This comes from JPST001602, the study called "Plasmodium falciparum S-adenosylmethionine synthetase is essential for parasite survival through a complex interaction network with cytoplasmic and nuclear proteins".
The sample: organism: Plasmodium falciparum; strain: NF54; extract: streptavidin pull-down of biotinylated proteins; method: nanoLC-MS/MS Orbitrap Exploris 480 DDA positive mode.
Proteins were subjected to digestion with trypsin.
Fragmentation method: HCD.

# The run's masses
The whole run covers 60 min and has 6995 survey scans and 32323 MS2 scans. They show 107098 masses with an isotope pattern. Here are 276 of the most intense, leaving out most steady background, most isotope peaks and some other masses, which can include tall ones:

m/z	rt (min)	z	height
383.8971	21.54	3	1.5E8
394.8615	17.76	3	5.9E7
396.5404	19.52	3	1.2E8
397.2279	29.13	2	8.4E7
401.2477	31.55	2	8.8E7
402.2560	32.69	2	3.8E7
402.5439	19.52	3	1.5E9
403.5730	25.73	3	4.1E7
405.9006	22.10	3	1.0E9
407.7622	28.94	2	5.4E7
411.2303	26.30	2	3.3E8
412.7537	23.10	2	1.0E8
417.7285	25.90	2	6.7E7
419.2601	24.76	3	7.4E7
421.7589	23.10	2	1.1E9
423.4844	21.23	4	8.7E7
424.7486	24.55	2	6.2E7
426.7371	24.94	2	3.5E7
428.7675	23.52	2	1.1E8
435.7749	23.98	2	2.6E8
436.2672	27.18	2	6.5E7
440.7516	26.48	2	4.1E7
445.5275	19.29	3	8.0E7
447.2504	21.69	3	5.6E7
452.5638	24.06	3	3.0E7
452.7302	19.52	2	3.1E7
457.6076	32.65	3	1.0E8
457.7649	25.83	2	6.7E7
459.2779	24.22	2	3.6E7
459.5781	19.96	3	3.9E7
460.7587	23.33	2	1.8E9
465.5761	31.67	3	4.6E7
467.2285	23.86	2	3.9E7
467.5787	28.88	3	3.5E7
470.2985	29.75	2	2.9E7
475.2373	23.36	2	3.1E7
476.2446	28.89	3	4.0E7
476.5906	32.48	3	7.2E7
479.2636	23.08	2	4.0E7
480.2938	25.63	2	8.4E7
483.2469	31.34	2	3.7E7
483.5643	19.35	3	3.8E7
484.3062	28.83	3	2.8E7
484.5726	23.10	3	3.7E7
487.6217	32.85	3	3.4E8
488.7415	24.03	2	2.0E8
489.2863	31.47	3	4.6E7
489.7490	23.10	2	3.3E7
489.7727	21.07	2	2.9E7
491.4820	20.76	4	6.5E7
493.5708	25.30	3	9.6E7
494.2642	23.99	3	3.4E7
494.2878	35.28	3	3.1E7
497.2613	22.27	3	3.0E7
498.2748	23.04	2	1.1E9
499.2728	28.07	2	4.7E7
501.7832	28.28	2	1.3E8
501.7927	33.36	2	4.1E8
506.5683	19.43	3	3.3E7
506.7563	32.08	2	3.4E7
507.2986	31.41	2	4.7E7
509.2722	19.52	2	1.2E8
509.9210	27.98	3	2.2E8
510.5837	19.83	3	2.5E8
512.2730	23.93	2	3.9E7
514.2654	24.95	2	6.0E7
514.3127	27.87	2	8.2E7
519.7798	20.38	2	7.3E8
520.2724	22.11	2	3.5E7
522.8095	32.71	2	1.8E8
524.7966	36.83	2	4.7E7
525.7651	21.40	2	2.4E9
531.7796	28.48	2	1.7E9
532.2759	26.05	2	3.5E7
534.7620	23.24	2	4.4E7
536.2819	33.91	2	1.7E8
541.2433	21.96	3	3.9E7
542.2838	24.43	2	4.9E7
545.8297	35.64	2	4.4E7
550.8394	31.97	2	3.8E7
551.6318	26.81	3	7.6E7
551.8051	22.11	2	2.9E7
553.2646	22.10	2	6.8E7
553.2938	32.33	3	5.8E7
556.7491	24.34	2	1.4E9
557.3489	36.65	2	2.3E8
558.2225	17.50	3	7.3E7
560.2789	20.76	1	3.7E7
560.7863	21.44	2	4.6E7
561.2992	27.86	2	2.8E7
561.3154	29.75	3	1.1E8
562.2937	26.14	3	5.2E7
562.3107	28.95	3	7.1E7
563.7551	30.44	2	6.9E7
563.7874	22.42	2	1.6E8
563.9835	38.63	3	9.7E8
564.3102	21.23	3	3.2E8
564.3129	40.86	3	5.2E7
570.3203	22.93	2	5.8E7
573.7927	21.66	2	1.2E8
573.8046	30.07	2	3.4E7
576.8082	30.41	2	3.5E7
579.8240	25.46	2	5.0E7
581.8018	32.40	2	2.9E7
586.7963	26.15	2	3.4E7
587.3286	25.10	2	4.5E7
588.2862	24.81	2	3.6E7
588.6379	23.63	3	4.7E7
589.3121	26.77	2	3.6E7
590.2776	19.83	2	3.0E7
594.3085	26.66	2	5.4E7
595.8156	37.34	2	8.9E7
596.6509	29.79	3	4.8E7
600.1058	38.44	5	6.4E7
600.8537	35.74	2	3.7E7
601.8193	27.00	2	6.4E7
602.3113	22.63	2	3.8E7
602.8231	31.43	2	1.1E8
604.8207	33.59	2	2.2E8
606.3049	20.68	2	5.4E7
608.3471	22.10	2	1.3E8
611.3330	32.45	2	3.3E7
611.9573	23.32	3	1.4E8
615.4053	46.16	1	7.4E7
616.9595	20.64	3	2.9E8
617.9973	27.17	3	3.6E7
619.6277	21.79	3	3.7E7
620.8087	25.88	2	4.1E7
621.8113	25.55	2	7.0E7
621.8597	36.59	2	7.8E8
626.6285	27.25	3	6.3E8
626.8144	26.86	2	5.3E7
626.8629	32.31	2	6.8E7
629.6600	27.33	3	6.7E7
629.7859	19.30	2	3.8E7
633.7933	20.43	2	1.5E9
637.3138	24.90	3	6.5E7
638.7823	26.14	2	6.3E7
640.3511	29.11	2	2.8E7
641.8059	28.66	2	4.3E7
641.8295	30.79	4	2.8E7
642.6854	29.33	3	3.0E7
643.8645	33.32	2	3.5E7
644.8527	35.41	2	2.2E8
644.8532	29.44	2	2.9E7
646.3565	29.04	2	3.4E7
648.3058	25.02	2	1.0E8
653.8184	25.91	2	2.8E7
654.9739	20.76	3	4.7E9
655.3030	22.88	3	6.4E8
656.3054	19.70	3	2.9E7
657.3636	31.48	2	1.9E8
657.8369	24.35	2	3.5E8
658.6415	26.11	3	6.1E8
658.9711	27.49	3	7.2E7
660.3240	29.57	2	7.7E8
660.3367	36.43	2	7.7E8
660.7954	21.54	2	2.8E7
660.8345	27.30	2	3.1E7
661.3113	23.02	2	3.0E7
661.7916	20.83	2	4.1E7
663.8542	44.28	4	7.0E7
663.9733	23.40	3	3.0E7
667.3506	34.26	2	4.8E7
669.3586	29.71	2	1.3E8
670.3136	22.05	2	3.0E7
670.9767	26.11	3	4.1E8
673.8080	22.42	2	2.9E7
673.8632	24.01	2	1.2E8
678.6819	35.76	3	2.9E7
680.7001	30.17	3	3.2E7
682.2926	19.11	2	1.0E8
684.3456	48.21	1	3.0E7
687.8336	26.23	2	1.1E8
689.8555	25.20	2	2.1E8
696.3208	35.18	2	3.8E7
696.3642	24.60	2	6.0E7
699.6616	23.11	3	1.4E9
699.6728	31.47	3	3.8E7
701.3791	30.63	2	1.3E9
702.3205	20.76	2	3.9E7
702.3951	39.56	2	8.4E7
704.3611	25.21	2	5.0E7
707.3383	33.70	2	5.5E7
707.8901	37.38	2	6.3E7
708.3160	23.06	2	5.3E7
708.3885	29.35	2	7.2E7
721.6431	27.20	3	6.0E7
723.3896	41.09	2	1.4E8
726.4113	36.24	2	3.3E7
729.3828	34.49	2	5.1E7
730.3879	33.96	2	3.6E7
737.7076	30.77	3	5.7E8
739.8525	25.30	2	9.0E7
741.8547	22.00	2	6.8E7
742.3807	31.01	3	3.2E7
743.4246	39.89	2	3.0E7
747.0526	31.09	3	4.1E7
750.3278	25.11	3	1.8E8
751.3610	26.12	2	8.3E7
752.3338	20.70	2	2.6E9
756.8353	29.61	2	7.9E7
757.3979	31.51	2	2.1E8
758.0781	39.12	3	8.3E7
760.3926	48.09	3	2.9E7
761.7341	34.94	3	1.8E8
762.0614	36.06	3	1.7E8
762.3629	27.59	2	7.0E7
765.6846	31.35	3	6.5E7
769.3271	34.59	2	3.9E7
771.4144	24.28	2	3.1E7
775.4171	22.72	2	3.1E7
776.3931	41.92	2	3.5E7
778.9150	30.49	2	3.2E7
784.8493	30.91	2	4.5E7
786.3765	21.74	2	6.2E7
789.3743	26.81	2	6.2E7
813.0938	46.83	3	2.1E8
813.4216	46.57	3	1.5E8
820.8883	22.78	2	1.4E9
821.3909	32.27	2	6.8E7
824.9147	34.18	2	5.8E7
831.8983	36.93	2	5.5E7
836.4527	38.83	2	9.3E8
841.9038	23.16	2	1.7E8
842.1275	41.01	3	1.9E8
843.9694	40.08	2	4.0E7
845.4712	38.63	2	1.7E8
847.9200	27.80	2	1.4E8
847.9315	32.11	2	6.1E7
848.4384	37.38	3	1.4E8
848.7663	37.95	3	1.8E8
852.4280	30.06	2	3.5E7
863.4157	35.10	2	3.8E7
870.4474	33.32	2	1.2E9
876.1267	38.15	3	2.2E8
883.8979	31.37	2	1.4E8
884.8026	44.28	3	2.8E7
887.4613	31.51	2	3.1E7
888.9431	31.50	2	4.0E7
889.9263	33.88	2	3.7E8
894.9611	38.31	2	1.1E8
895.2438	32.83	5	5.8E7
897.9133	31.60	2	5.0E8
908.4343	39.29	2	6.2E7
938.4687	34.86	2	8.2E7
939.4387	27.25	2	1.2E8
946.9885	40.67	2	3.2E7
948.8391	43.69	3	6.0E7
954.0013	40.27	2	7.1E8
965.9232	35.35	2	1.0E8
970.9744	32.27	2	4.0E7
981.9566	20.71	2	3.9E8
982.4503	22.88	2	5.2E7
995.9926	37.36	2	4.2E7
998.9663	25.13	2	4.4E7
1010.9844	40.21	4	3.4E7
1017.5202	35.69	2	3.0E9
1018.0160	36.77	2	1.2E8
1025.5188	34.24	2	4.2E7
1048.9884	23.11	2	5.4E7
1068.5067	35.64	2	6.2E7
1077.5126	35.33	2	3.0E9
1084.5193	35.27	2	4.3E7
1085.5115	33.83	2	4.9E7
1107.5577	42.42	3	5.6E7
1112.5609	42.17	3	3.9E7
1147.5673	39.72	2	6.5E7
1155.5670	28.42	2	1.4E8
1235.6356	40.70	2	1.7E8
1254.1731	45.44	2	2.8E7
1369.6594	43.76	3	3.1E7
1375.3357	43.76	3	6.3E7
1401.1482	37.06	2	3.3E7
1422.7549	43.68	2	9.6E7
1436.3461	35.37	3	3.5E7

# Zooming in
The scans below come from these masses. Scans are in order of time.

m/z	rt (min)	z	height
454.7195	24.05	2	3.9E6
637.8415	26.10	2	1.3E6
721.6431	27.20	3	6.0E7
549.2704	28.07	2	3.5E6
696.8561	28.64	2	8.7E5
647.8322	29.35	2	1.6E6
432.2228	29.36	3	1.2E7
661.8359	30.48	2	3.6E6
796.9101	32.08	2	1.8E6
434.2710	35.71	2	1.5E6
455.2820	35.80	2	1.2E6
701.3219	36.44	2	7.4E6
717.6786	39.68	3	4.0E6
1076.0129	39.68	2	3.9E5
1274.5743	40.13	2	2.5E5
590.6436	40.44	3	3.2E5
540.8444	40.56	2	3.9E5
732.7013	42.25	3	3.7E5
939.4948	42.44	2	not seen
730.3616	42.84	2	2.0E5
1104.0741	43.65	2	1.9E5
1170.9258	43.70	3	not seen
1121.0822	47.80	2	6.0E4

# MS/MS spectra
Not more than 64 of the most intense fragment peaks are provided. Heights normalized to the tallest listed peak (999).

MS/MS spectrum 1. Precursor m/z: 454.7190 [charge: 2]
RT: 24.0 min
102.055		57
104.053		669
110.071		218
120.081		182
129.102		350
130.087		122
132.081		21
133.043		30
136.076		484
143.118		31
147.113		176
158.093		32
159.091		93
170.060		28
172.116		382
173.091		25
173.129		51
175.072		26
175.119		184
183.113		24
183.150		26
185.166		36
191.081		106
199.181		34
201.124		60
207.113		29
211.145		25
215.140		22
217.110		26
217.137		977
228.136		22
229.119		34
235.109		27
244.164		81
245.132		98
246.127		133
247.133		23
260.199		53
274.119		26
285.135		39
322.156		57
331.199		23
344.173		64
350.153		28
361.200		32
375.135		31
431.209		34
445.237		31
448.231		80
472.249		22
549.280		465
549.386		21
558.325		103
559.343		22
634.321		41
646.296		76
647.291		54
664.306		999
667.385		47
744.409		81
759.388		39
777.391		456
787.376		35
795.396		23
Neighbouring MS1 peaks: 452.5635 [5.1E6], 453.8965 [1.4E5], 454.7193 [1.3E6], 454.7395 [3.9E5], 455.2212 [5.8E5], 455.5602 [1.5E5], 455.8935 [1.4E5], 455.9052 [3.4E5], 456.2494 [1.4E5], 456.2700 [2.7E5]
Peak identities: 175.119 is y1 +R | 361.200 is y2 +W | 448.231 is y3 +S | 549.280 is y4 +T | 664.306 is y5 +D | 777.391 is y6 +L | 245.132 is b2 +ML | 158.093 is y1-NH3 | 344.173 is y2-NH3 | 431.209 is y3-NH3 | 646.296 is y5-H2O | 217.137 is a2 | 201.124 is int LD-CO | 229.119 is int LD | 274.119 is int SW | 104.053 is imm M | 159.091 is imm W
Sequence: MLDTSWR - 99%

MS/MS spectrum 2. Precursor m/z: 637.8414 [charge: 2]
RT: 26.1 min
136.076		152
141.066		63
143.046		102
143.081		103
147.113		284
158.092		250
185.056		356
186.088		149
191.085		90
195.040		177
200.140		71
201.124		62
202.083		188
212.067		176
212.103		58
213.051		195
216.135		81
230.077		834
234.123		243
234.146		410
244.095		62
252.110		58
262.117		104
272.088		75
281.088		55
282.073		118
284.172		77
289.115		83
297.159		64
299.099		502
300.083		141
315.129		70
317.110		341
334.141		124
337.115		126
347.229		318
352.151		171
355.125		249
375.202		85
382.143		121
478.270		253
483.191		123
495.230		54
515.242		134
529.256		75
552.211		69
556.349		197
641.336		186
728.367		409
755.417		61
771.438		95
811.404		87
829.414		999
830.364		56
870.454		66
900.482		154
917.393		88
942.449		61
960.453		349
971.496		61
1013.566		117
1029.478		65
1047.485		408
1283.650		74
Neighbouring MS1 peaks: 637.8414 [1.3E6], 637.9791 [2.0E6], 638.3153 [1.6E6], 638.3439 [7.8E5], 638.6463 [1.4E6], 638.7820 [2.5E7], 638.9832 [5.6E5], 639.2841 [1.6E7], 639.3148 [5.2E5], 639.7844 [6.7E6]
Peak identities: 147.113 is y1 +K | 556.349 is y5 | 771.438 is y7 +SQ | 900.482 is y8 +E | 1013.566 is y9 +L | 262.117 is b2 +NF | 375.202 is b3 +L | 234.123 is a2
Sequence: NFLESQPQALK - 90%
Likely also present: DNSMTSYMLSK [z=2] - 230.077 is b2 | 234.146 is y2 | 317.110 is b3 | 347.229 is y3 | 478.270 is y4 | 641.336 is y5 | 728.367 is y6 | 829.414 is y7 | 960.453 is y8 | 1047.485 is y9

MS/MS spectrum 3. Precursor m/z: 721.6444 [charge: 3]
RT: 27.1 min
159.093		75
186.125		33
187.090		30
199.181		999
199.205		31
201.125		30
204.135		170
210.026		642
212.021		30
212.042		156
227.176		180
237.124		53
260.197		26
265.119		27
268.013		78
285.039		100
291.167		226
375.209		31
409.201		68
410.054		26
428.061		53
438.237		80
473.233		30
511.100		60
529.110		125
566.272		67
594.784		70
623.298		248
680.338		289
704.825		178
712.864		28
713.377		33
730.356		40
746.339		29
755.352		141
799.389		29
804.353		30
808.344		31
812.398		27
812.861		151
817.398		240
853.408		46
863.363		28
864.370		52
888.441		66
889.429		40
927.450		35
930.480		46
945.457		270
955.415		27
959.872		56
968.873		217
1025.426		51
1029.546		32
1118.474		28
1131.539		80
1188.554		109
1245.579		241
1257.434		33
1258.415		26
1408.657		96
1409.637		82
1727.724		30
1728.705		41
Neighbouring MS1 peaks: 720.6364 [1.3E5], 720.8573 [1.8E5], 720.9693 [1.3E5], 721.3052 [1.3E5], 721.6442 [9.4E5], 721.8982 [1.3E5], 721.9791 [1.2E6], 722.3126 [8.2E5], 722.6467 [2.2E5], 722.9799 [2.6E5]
Peak identities: -
Sequence: unassigned

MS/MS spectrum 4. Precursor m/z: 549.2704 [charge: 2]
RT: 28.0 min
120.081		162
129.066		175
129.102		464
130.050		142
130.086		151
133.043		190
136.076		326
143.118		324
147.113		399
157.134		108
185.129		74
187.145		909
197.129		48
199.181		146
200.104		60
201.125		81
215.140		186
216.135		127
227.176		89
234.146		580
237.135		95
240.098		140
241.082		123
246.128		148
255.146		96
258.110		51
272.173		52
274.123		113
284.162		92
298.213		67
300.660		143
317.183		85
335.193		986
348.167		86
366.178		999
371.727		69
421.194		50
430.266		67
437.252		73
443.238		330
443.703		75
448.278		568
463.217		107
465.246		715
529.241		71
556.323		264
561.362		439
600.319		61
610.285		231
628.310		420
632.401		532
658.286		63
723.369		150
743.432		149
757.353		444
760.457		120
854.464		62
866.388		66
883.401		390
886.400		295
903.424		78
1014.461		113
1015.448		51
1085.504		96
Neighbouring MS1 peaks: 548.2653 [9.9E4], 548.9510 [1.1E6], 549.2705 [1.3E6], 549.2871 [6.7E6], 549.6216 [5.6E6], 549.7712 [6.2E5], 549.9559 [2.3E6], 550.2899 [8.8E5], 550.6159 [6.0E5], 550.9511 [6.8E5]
Peak identities: 147.113 is y1 +K | 234.146 is y2 +S | 463.217 is y4 +ND | 610.285 is y5 +F | 723.369 is y6 +L | 883.401 is y7 +C[Carbamidomethyl] | 215.140 is b2 +TL | 129.102 is y1-H2O | 130.086 is y1-NH3 | 216.135 is y2-H2O | 197.129 is b2-H2O | 187.145 is a2 | 421.194 is int C[Carbamidomethyl]LF | 120.081 is imm F | 133.043 is imm C(cam)
Sequence: TLC[Carbamidomethyl]LFNDSK - 99%
Likely also present: DLHVYEEQALITSK [z=3] - 335.193 is y3 | 366.178 is b3 | 448.278 is y4 | 465.246 is b4 | 561.362 is y5 | 628.310 is b5 | 632.401 is y6 | 757.353 is b6 | 760.457 is y7 | 886.400 is b7 | 1014.461 is b8

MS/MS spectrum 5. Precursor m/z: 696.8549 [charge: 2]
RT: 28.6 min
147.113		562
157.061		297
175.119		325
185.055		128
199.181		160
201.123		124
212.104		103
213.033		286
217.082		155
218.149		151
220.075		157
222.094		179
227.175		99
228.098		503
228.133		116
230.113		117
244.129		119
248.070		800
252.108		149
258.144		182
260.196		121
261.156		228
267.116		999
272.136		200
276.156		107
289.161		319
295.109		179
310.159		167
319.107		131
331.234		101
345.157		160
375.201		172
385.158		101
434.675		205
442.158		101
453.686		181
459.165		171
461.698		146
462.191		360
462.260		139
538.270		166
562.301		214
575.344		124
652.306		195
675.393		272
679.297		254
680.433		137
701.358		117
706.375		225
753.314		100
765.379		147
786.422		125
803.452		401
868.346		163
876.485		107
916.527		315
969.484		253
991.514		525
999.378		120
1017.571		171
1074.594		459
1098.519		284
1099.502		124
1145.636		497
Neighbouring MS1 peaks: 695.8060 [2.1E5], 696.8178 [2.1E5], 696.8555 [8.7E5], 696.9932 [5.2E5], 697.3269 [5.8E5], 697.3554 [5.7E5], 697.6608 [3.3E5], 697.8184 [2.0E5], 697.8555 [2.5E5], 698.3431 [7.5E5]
Peak identities: 147.113 is y1 +K | 218.149 is y2 +A | 331.234 is y3 +L | 562.301 is y5 +C[Carbamidomethyl]A | 675.393 is y6 +L | 803.452 is y7 +Q | 916.527 is y8 +I | 1017.571 is y9 +T | 1074.594 is y10 +G | 1145.636 is y11 +A | 248.070 is b2 +SC[Carbamidomethyl] | 319.107 is b3 +A | 201.123 is y2-NH3 | 786.422 is y7-NH3 | 459.165 is b5-H2O | 220.075 is a2 | 212.104 is int AGT-H2O | 230.113 is int AGT | 345.157 is int LC[Carbamidomethyl]A
Sequence: SC[Carbamidomethyl]AGTIQLC[Carbamidomethyl]ALAK - 99%

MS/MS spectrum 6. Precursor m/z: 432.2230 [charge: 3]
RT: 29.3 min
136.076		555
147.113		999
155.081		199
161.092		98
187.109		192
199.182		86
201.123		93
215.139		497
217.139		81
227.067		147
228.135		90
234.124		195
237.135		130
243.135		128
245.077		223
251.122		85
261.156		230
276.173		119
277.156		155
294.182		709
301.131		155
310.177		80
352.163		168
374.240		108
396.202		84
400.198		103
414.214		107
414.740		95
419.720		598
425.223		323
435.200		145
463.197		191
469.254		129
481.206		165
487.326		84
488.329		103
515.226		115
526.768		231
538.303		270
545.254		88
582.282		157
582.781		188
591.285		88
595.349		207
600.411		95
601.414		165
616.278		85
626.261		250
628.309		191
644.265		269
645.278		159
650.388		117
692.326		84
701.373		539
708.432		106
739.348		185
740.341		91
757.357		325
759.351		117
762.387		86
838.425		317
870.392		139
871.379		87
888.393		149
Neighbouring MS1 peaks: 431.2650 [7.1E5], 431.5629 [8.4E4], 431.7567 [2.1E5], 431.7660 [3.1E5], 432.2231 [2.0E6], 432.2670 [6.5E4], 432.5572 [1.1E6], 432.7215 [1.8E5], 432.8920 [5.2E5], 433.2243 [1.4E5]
Peak identities: 147.113 is y1 +K | 294.182 is y2 +F | 425.223 is y3 +M | 538.303 is y4 +I | 701.373 is y5 +Y | 838.425 is y6 +H | 419.720 is y6++ | 469.254 is y7++ +V | 526.768 is y8++ +D | 591.285 is y9++ +E | 243.135 is b2 +LE | 757.357 is b6 | 276.173 is y2-H2O | 277.156 is y2-NH3 | 582.282 is y9-H2O++ | 582.781 is y9-NH3++ | 739.348 is b6-H2O | 215.139 is a2 | 227.067 is int ED-H2O | 237.135 is int VH | 245.077 is int ED | 301.131 is int HY | 352.163 is int DVH | 400.198 is int VHY | 414.214 is int HYI | 481.206 is int EDVH | 515.226 is int DVHY | 545.254 is int HYIM | 136.076 is imm Y
Sequence: LEDVHYIMFK - 99%

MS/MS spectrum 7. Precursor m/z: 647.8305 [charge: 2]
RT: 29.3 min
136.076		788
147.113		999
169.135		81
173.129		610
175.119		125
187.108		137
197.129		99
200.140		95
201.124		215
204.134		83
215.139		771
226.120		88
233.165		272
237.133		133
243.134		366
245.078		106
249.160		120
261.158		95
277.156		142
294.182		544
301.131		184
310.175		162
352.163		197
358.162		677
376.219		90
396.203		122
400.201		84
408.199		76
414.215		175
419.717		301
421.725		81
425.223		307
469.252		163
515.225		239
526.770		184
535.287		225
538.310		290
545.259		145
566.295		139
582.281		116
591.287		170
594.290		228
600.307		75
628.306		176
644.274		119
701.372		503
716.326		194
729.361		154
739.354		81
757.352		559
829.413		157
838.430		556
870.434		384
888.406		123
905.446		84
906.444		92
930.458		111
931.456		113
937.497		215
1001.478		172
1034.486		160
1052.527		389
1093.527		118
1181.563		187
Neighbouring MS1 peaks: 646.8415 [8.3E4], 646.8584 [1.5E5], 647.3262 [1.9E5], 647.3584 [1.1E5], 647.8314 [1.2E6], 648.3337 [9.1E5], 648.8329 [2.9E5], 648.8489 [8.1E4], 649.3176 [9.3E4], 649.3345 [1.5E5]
The same neutral mass as scan 6, at another charge and at about the same time. Recurring here: scan 6's y3, y4, y5, y6, y6++, y7++, y8++ and y9++.
Peak identities: 147.113 is y1 +K | 294.182 is y2 +F | 425.223 is y3 +M | 538.310 is y4 +I | 701.372 is y5 +Y | 838.430 is y6 +H | 419.717 is y6++ | 937.497 is y7 +V | 469.252 is y7++ | 1052.527 is y8 +D | 526.770 is y8++ | 1181.563 is y9 +E | 591.287 is y9++ | 243.134 is b2 +LE | 358.162 is b3 +D | 594.290 is b5 +VH | 757.352 is b6 +Y | 870.434 is b7 +I | 1001.478 is b8 +M | 277.156 is y2-NH3 | 408.199 is y3-NH3 | 582.281 is y9-H2O++ | 215.139 is a2 | 566.295 is a5 | 729.361 is a6 | 237.133 is int VH | 245.078 is int ED | 301.131 is int HY | 352.163 is int DVH | 400.201 is int VHY | 414.215 is int HYI | 515.225 is int DVHY | 545.259 is int HYIM | 136.076 is imm Y
Sequence: LEDVHYIMFK - 99%

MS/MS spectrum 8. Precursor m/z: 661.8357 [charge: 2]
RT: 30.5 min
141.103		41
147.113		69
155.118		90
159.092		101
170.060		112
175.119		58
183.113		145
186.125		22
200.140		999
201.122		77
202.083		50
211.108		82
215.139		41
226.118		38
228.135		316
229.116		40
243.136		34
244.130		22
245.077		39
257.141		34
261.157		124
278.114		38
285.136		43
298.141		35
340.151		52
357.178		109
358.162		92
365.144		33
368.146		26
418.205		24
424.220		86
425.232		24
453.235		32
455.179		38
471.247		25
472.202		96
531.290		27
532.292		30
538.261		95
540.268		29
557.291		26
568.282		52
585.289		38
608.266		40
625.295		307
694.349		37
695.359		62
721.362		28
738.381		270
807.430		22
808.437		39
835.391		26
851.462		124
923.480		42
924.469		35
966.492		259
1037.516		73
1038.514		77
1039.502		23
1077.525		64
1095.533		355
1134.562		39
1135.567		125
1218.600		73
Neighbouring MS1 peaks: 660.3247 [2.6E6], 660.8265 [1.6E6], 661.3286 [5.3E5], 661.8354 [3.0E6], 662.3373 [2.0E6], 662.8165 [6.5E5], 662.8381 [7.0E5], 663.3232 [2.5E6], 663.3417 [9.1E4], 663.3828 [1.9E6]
Peak identities: 147.113 is y1 +K | 261.157 is y2 +N | 424.220 is y3 +Y | 538.261 is y4 +N | 625.295 is y5 +S | 738.381 is y6 +I | 851.462 is y7 +I | 966.492 is y8 +D | 1095.533 is y9 +E | 228.135 is b2 +NL | 357.178 is b3 +E | 472.202 is b4 +D | 585.289 is b5 +I | 244.130 is y2-NH3 | 608.266 is y5-NH3 | 1077.525 is y9-H2O | 211.108 is b2-NH3 | 340.151 is b3-NH3 | 455.179 is b4-NH3 | 200.140 is a2 | 557.291 is a5 | 183.113 is int IS-H2O | 201.122 is int IS | 202.083 is int SN | 215.139 is int LE-CO | 243.136 is int LE | 245.077 is int ED | 278.114 is int NY | 358.162 is int LED | 365.144 is int SNY | 471.247 is int LEDI
Sequence: NLEDIISNYNK - 99%

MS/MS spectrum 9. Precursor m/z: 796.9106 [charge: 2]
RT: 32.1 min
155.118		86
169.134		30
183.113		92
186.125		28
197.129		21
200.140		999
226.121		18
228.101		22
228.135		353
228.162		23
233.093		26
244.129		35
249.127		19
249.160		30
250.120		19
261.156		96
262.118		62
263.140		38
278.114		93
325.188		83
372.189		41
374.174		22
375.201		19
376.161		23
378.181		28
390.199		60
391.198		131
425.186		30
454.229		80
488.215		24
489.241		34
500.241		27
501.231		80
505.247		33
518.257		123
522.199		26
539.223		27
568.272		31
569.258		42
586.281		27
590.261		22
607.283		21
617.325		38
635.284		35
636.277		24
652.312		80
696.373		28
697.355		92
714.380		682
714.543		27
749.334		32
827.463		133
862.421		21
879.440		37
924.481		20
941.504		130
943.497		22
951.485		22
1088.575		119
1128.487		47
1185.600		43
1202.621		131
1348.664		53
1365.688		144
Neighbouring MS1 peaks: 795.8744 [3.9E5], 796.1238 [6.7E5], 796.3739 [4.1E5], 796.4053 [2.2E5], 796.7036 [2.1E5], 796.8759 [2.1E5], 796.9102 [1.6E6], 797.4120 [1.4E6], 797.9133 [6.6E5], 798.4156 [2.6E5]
Peak identities: 261.156 is y2 +NK | 390.199 is y3 +E | 518.257 is y4 +Q | 617.325 is y5 +V | 714.380 is y6 +P | 827.463 is y7 +L | 941.504 is y8 +N | 1088.575 is y9 +F | 1202.621 is y10 +N | 1365.688 is y11 +Y | 228.135 is b2 +NI | 391.198 is b3 +Y | 505.247 is b4 +N | 652.312 is b5 +F | 879.440 is b7 +NL | 244.129 is y2-NH3 | 372.189 is y3-H2O | 500.241 is y4-H2O | 501.231 is y4-NH3 | 696.373 is y6-H2O | 697.355 is y6-NH3 | 924.481 is y8-NH3 | 1348.664 is y11-NH3 | 374.174 is b3-NH3 | 488.215 is b4-NH3 | 635.284 is b5-NH3 | 749.334 is b6-NH3 | 1185.600 is b10-H2O | 200.140 is a2 | 169.134 is int PV-CO | 197.129 is int PV | 250.120 is int YN-CO | 262.118 is int NF | 278.114 is int YN | 325.188 is int NLP | 375.201 is int FNL | 376.161 is int NFN | 425.186 is int YNF | 454.229 is int PVQE | 539.223 is int YNFN | 568.272 is int PVQEN
Sequence: NIYNFNLPVQENK - 99%

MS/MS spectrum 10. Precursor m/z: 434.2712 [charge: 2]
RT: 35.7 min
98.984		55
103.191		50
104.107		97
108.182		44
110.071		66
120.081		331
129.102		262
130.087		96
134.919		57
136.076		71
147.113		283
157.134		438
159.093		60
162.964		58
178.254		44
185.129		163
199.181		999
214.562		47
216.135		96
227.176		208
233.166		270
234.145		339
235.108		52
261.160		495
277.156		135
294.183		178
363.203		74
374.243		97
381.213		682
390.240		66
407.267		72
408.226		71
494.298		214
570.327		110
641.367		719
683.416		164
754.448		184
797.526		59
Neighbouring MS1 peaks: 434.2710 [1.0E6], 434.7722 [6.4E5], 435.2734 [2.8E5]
Peak identities: 147.113 is y1 +K | 234.145 is y2 +S | 381.213 is y3 +F | 494.298 is y4 +I | 641.367 is y5 +F | 754.448 is y6 +I | 227.176 is b2 +II | 374.243 is b3 +F | 129.102 is y1-H2O | 130.087 is y1-NH3 | 216.135 is y2-H2O | 363.203 is y3-H2O | 199.181 is a2 | 233.166 is int IF-CO | 235.108 is int FS | 261.160 is int IF | 408.226 is int FIF | 120.081 is imm F
Sequence: IIFIFSK - 98%

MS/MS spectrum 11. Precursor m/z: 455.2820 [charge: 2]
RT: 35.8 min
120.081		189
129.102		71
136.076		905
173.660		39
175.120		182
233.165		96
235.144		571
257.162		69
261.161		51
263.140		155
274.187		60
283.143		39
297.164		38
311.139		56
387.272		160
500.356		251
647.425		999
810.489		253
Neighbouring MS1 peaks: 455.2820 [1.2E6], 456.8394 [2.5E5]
Peak identities: 175.120 is y1 +R | 274.187 is y2 +V | 387.272 is y3 +L | 500.356 is y4 +L | 647.425 is y5 +F | 810.489 is y6 +Y | 263.140 is b2 +VY | 257.162 is y2-NH3 | 235.144 is a2 | 233.165 is int FL-CO | 261.161 is int FL | 283.143 is int YF-CO | 311.139 is int YF | 120.081 is imm F | 136.076 is imm Y
Sequence: VYFLLVR - 99%

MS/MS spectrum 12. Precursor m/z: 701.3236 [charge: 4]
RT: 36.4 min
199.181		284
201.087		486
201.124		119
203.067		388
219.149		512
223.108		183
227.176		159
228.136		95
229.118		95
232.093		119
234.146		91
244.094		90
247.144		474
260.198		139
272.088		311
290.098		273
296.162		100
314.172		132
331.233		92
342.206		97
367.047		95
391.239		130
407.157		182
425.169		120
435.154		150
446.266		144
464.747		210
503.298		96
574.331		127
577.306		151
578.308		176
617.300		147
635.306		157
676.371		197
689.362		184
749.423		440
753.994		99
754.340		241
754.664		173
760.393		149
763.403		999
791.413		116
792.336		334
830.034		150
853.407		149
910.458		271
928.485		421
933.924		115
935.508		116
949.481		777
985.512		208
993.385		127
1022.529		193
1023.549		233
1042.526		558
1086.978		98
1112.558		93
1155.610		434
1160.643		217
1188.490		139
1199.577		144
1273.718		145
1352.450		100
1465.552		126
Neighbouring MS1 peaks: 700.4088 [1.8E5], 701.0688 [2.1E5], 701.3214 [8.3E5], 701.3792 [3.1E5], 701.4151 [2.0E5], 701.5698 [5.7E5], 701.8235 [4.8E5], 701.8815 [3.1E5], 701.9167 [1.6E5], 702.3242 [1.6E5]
Peak identities: 260.198 is y2 +LK | 391.239 is y3 +M | 635.306 is y5 +ED | 763.403 is y6 +K | 910.458 is y7 +F | 1023.549 is y8 +L | 853.407 is y14++ | 1086.978 is y17++ +C[Carbamidomethyl]FC[Carbamidomethyl] | 753.994 is y18+++ +S | 792.336 is y19+++ +D | 830.034 is y20+++ +L | 201.087 is b2 +EA | 314.172 is b3 +L | 617.300 is y5-H2O | 296.162 is b3-H2O | 342.206 is int LLD
Sequence: EALLDSC[Carbamidomethyl]FC[Carbamidomethyl]HDVDSELFKEDMLK with an M+1 precursor - 99%

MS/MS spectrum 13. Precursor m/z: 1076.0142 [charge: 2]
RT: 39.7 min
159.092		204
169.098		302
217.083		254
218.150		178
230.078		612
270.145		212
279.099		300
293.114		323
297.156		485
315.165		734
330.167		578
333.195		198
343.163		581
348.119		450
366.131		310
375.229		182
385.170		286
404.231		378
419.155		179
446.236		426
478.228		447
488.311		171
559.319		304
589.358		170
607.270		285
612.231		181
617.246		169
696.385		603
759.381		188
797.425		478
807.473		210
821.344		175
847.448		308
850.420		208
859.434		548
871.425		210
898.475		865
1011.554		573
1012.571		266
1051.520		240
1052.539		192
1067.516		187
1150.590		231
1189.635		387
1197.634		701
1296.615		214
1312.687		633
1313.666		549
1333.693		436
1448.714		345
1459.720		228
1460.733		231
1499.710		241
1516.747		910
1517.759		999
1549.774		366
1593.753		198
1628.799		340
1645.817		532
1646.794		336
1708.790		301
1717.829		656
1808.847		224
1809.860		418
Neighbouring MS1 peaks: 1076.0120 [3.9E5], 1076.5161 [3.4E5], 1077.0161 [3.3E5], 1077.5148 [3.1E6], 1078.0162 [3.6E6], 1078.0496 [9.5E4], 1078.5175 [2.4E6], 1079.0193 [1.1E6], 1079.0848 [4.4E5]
Peak identities: 218.150 is y2 +AK | 446.236 is y4 +NN | 559.319 is y5 +L | 696.385 is y6 +H | 797.425 is y7 +T | 898.475 is y8 +T | 1011.554 is y9 +L | 1197.634 is y10 +W | 1312.687 is y11 +D | 1459.720 is y12 +F | 1516.747 is y13 +G | 1645.817 is y14 +E | 1808.847 is y15 +Y | 230.078 is b3 +GDG | 343.163 is b4 +L | 315.165 is y3-NH3 | 1499.710 is y13-NH3 | 1628.799 is y14-NH3 | 617.246 is b6-H2O | 821.344 is b8-H2O | 1067.516 is p-NH3++ | 293.114 is int YE | 159.092 is imm W | 1460.733 is y12 isotope | 1517.759 is y13 isotope | 1809.860 is y15 isotope
Sequence: GDGLYEGFDWLTTHLNNAK - 99%

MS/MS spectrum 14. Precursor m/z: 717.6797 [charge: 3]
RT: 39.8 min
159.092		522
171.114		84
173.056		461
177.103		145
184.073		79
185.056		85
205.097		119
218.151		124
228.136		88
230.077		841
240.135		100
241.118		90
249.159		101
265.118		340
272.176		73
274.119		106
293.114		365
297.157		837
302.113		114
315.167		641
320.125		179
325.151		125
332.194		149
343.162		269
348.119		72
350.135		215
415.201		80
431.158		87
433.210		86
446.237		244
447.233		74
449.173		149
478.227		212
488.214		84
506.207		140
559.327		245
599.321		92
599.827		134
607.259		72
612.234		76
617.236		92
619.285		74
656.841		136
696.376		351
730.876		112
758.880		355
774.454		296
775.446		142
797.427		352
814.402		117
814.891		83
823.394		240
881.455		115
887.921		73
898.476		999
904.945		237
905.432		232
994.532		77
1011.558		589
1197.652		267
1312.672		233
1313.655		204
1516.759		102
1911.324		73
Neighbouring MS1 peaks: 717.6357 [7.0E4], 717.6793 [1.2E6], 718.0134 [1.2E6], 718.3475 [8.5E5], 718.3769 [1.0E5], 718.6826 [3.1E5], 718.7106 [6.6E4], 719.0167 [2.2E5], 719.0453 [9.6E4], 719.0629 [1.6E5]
The same neutral mass as scan 13, in a different charge state and at about the same time. Shared peaks include that scan's y5, y6, y7, y8, y9, y10, y11 and y13.
Peak identities: 218.151 is y2 +AK | 332.194 is y3 +N | 446.237 is y4 +N | 559.327 is y5 +L | 696.376 is y6 +H | 797.427 is y7 +T | 898.476 is y8 +T | 1011.558 is y9 +L | 1197.652 is y10 +W | 599.321 is y10++ | 1312.672 is y11 +D | 656.841 is y11++ | 1516.759 is y13 +GF | 758.880 is y13++ | 823.394 is y14++ +E | 904.945 is y15++ +Y | 173.056 is b2 +GD | 230.077 is b3 +G | 343.162 is b4 +L | 315.167 is y3-NH3 | 881.455 is y8-NH3 | 994.532 is y9-NH3 | 814.402 is y14-H2O++ | 814.891 is y14-NH3++ | 325.151 is b4-H2O | 488.214 is b5-H2O | 171.114 is int GL | 177.103 is int GF-CO | 205.097 is int GF | 228.136 is int LN | 265.118 is int YE-CO | 274.119 is int DW-CO | 293.114 is int YE | 302.113 is int DW | 320.125 is int GFD | 350.135 is int YEG | 415.201 is int DWL | 506.207 is int GFDW | 159.092 is imm W | 599.827 is y10++ isotope
Sequence: GDGLYEGFDWLTTHLNNAK - 99%

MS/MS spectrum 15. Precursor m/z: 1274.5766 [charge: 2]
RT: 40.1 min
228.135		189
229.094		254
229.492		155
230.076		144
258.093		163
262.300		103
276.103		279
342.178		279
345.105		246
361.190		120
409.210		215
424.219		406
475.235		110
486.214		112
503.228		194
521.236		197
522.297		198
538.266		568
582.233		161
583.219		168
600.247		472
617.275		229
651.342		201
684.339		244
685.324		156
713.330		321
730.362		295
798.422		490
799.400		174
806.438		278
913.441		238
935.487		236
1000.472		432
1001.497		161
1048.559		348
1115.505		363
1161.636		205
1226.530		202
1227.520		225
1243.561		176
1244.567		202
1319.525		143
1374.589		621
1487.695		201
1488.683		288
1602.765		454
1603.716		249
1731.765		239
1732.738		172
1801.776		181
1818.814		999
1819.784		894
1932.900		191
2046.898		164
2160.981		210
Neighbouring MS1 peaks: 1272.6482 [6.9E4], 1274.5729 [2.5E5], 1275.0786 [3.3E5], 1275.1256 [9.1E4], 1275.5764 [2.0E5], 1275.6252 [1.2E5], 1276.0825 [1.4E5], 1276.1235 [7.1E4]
Peak identities: 424.219 is y3 +NYK | 538.266 is y4 +N | 651.342 is y5 +L | 798.422 is y6 +F | 913.441 is y7 +D | 1000.472 is y8 +S | 1115.505 is y9 +D | 1243.561 is y10 +Q | 1374.589 is y11 +M | 1487.695 is y12 +I | 1731.765 is y14 +ED | 1818.814 is y15 +S | 276.103 is b3 +MGS | 503.228 is b5 +IN | 617.275 is b6 +N | 730.362 is b7 +I | 521.236 is y4-NH3 | 1226.530 is y10-NH3 | 1801.776 is y15-NH3 | 258.093 is b3-H2O | 600.247 is b6-NH3 | 713.330 is b7-NH3 | 1732.738 is b16-H2O | 475.235 is a5 | 228.135 is int IN | 229.094 is int NN | 342.178 is int INN | 1244.567 is y10 isotope
Sequence: MGSINNISEDIMQDSDFLNNYK - 99%

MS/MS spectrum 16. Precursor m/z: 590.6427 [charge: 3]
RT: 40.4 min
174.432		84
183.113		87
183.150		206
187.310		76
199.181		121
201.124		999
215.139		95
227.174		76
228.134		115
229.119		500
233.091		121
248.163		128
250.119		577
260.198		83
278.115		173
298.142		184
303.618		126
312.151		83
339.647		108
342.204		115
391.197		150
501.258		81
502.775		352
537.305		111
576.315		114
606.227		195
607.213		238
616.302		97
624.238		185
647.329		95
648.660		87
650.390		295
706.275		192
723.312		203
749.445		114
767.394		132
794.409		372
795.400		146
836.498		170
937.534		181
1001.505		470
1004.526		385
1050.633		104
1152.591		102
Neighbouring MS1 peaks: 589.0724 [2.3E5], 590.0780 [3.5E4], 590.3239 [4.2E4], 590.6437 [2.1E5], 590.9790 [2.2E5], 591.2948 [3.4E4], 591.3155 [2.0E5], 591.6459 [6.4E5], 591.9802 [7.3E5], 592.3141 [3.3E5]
Peak identities: 647.329 is y5 | 794.409 is y6 +F | 1004.526 is y8 +PI | 502.775 is y8++ | 576.315 is y9++ +F | 278.115 is b2 +NY | 391.197 is b3 +L | 501.258 is y4-NH3 | 250.119 is a2 | 342.204 is int LDI | 616.302 is int PIFEE
Sequence: NYLDIFPIFEENKK - 90%

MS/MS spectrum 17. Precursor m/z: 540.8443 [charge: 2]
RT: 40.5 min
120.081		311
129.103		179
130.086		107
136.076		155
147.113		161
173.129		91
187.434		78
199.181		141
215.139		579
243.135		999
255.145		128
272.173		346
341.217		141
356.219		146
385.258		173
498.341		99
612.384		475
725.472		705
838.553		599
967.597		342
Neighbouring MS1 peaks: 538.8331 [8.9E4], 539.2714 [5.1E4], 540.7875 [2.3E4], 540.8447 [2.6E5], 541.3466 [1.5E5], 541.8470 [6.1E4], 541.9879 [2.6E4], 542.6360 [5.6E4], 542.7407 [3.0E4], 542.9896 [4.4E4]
Peak identities: 272.173 is y2 +PR | 385.258 is y3 +L | 498.341 is y4 +L | 612.384 is y5 +N | 725.472 is y6 +L | 838.553 is y7 +I | 967.597 is y8 +E | 243.135 is b2 +IE | 356.219 is b3 +I | 255.145 is y2-NH3 | 215.139 is a2 | 341.217 is int ILN
Sequence: IEILNLLPR - 99%

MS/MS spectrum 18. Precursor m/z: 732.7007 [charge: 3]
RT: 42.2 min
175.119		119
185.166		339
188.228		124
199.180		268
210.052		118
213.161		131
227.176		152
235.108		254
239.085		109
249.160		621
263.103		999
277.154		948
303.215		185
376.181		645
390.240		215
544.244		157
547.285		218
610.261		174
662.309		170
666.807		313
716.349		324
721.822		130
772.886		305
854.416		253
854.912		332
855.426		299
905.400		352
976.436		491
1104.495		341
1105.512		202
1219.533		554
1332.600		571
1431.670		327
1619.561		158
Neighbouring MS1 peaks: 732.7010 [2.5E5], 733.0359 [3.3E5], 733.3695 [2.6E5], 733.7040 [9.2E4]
Peak identities: 303.215 is y2 +RK | 547.285 is y4 +ED | 662.309 is y5 +D | 905.400 is y7 +NE | 976.436 is y8 +A | 1104.495 is y9 +Q | 1219.533 is y10 +D | 610.261 is y10++ | 1332.600 is y11 +I | 666.807 is y11++ | 1431.670 is y12 +V | 716.349 is y12++ | 772.886 is y13++ +L | 854.416 is y14++ +Y | 263.103 is b2 +FD | 544.244 is y9-NH3++ | 235.108 is a2 | 185.166 is int LV-CO | 199.180 is int LI-CO | 213.161 is int LV | 227.176 is int LI | 249.160 is int IY-CO | 277.154 is int IY | 390.240 is int LIY | 854.912 is y14++ isotope
Sequence: FDLIYLVIDQANEDEDRK - 99%

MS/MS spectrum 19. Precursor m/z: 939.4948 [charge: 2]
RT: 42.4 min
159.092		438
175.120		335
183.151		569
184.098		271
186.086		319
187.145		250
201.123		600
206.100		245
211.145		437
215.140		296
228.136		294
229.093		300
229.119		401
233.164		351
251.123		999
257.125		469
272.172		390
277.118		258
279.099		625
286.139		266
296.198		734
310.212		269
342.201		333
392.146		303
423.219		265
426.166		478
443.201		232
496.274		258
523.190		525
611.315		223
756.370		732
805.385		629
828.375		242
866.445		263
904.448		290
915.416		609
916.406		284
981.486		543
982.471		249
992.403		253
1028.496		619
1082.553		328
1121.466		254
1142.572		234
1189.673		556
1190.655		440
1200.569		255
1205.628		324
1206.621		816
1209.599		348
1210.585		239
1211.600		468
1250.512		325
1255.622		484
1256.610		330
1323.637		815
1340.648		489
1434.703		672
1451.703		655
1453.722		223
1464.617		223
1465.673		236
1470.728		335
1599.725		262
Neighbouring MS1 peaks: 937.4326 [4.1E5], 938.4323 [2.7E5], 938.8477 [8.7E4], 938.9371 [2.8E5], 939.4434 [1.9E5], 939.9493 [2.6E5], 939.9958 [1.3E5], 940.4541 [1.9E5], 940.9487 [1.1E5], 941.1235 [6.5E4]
Peak identities: 175.120 is y1 +R | 866.445 is y7 | 981.486 is y8 +D | 1209.599 is y10 +DI | 1323.637 is y11 +N | 1451.703 is y12 +Q | 201.123 is b2 +LS | 296.198 is b3-H2O | 1082.553 is b10-NH3
Sequence: LSIIQNDIDSFC[Carbamidomethyl]LALR - 90%
Likely also present: MFEDVNILSFEEFEK [z=2] - 523.190 is b4 | 828.375 is y6 | 915.416 is y7 | 1028.496 is y8 | 1255.622 is y10

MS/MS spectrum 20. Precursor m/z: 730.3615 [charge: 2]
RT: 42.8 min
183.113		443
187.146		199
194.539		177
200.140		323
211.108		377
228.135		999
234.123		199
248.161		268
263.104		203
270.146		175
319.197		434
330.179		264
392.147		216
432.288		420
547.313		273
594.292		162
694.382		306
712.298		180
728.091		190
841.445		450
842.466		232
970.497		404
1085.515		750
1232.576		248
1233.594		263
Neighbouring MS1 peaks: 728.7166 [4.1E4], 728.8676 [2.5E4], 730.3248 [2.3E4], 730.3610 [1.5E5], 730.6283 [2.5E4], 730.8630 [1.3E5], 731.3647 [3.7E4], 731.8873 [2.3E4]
Peak identities: 248.161 is y2 +TK | 319.197 is y3 +A | 432.288 is y4 +I | 547.313 is y5 +D | 694.382 is y6 +F | 841.445 is y7 +F | 970.497 is y8 +E | 1085.515 is y9 +D | 1232.576 is y10 +F | 228.135 is b2 +LN | 211.108 is b2-NH3 | 200.140 is a2 | 263.104 is int FD | 392.147 is int FDE
Sequence: LNFDEFFDIATK - 99%

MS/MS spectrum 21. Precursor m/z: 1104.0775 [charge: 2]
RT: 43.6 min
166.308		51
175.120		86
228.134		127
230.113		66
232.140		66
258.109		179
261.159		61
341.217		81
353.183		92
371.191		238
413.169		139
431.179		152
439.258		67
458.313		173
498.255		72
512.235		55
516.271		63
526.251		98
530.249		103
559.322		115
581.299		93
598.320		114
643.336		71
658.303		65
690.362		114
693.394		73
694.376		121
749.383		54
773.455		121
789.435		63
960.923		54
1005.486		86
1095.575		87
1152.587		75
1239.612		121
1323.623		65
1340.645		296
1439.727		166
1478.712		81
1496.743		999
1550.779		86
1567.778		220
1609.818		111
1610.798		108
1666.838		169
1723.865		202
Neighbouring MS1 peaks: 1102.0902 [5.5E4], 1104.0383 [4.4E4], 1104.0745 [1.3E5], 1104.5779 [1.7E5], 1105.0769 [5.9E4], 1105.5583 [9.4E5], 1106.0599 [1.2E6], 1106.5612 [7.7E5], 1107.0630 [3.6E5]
Peak identities: 175.120 is y1 +R | 232.140 is y2 +G | 458.313 is y4 +LI | 773.455 is y7 +SLD | 1496.743 is y13 | 1609.818 is y14 +L | 1723.865 is y15 +N | 258.109 is b2 +QE | 371.191 is b3 +L | 598.320 is b5 +IN | 1478.712 is y13-H2O | 353.183 is b3-H2O | 581.299 is b5-NH3 | 693.394 is b6-H2O | 694.376 is b6-NH3 | 230.113 is a2 | 1095.575 is p-NH3++ | 228.134 is int IN | 341.217 is int LIN | 431.179 is int DSLD
Sequence: QELINLPYSNFDSLDLIGR - 99%

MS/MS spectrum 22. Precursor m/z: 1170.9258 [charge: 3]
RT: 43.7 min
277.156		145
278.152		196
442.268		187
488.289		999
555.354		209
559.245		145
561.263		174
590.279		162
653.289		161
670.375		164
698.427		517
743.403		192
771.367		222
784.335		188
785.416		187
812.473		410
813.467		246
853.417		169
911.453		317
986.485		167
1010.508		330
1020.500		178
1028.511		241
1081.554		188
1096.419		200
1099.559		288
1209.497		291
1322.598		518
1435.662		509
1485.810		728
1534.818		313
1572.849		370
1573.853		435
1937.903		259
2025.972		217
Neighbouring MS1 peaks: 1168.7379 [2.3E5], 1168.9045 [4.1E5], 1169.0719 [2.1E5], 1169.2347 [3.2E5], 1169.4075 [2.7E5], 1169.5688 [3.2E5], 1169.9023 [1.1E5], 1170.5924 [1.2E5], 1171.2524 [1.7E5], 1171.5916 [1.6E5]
Peak identities: 278.152 is y2 +MK | 488.289 is y4 +PL | 698.427 is y6 +PL | 812.473 is y7 +N | 1485.810 is y13 | 743.403 is y13++ | 1572.849 is y14 +S | 1096.419 is b9 | 1209.497 is b10 +I | 1322.598 is b11 +L | 1435.662 is b12 +L | 1937.903 is b17 | 561.263 is int PTSQF | 1573.853 is y14 isotope
Sequence: YTDEGTYHEILLSTSNLSPTSQFINPLPLMK with an M+1 precursor - 90%

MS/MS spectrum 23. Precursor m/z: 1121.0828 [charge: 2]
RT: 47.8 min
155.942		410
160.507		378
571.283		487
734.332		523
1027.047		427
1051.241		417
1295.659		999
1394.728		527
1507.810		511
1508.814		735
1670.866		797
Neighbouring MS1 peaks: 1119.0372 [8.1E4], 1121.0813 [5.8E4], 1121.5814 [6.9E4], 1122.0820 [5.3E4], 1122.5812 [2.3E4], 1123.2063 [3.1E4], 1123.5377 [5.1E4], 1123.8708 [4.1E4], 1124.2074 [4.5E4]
Peak identities: 1295.659 is y11 | 1394.728 is y12 +V | 1507.810 is y13 +L | 1670.866 is y14 +Y | 734.332 is b6 | 1508.814 is y13 isotope
Sequence: LDENVYLVDC[Carbamidomethyl]FTNVISVIK - 60% / another sequence or form - 40%

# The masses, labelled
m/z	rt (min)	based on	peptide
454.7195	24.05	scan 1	MLDTSWR
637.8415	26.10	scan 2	NFLESQPQALK
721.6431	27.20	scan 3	no label
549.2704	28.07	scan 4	TLC[Carbamidomethyl]LFNDSK
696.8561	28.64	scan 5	SC[Carbamidomethyl]AGTIQLC[Carbamidomethyl]ALAK
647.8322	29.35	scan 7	LEDVHYIMFK
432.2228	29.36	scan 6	LEDVHYIMFK
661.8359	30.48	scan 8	NLEDIISNYNK
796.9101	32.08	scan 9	NIYNFNLPVQENK
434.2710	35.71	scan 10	IIFIFSK
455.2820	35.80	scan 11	VYFLLVR
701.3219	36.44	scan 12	EALLDSC[Carbamidomethyl]FC[Carbamidomethyl]HDVDSELFKEDMLK with an M+1 precursor
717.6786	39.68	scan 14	GDGLYEGFDWLTTHLNNAK
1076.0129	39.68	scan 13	GDGLYEGFDWLTTHLNNAK
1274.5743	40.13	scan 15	MGSINNISEDIMQDSDFLNNYK
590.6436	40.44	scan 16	NYLDIFPIFEENKK
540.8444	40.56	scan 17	IEILNLLPR
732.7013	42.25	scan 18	FDLIYLVIDQANEDEDRK
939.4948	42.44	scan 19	LSIIQNDIDSFC[Carbamidomethyl]LALR
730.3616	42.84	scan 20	LNFDEFFDIATK
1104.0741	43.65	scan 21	QELINLPYSNFDSLDLIGR
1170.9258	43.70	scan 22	YTDEGTYHEILLSTSNLSPTSQFINPLPLMK with an M+1 precursor
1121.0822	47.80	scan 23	LDENVYLVDC[Carbamidomethyl]FTNVISVIK (uncertain)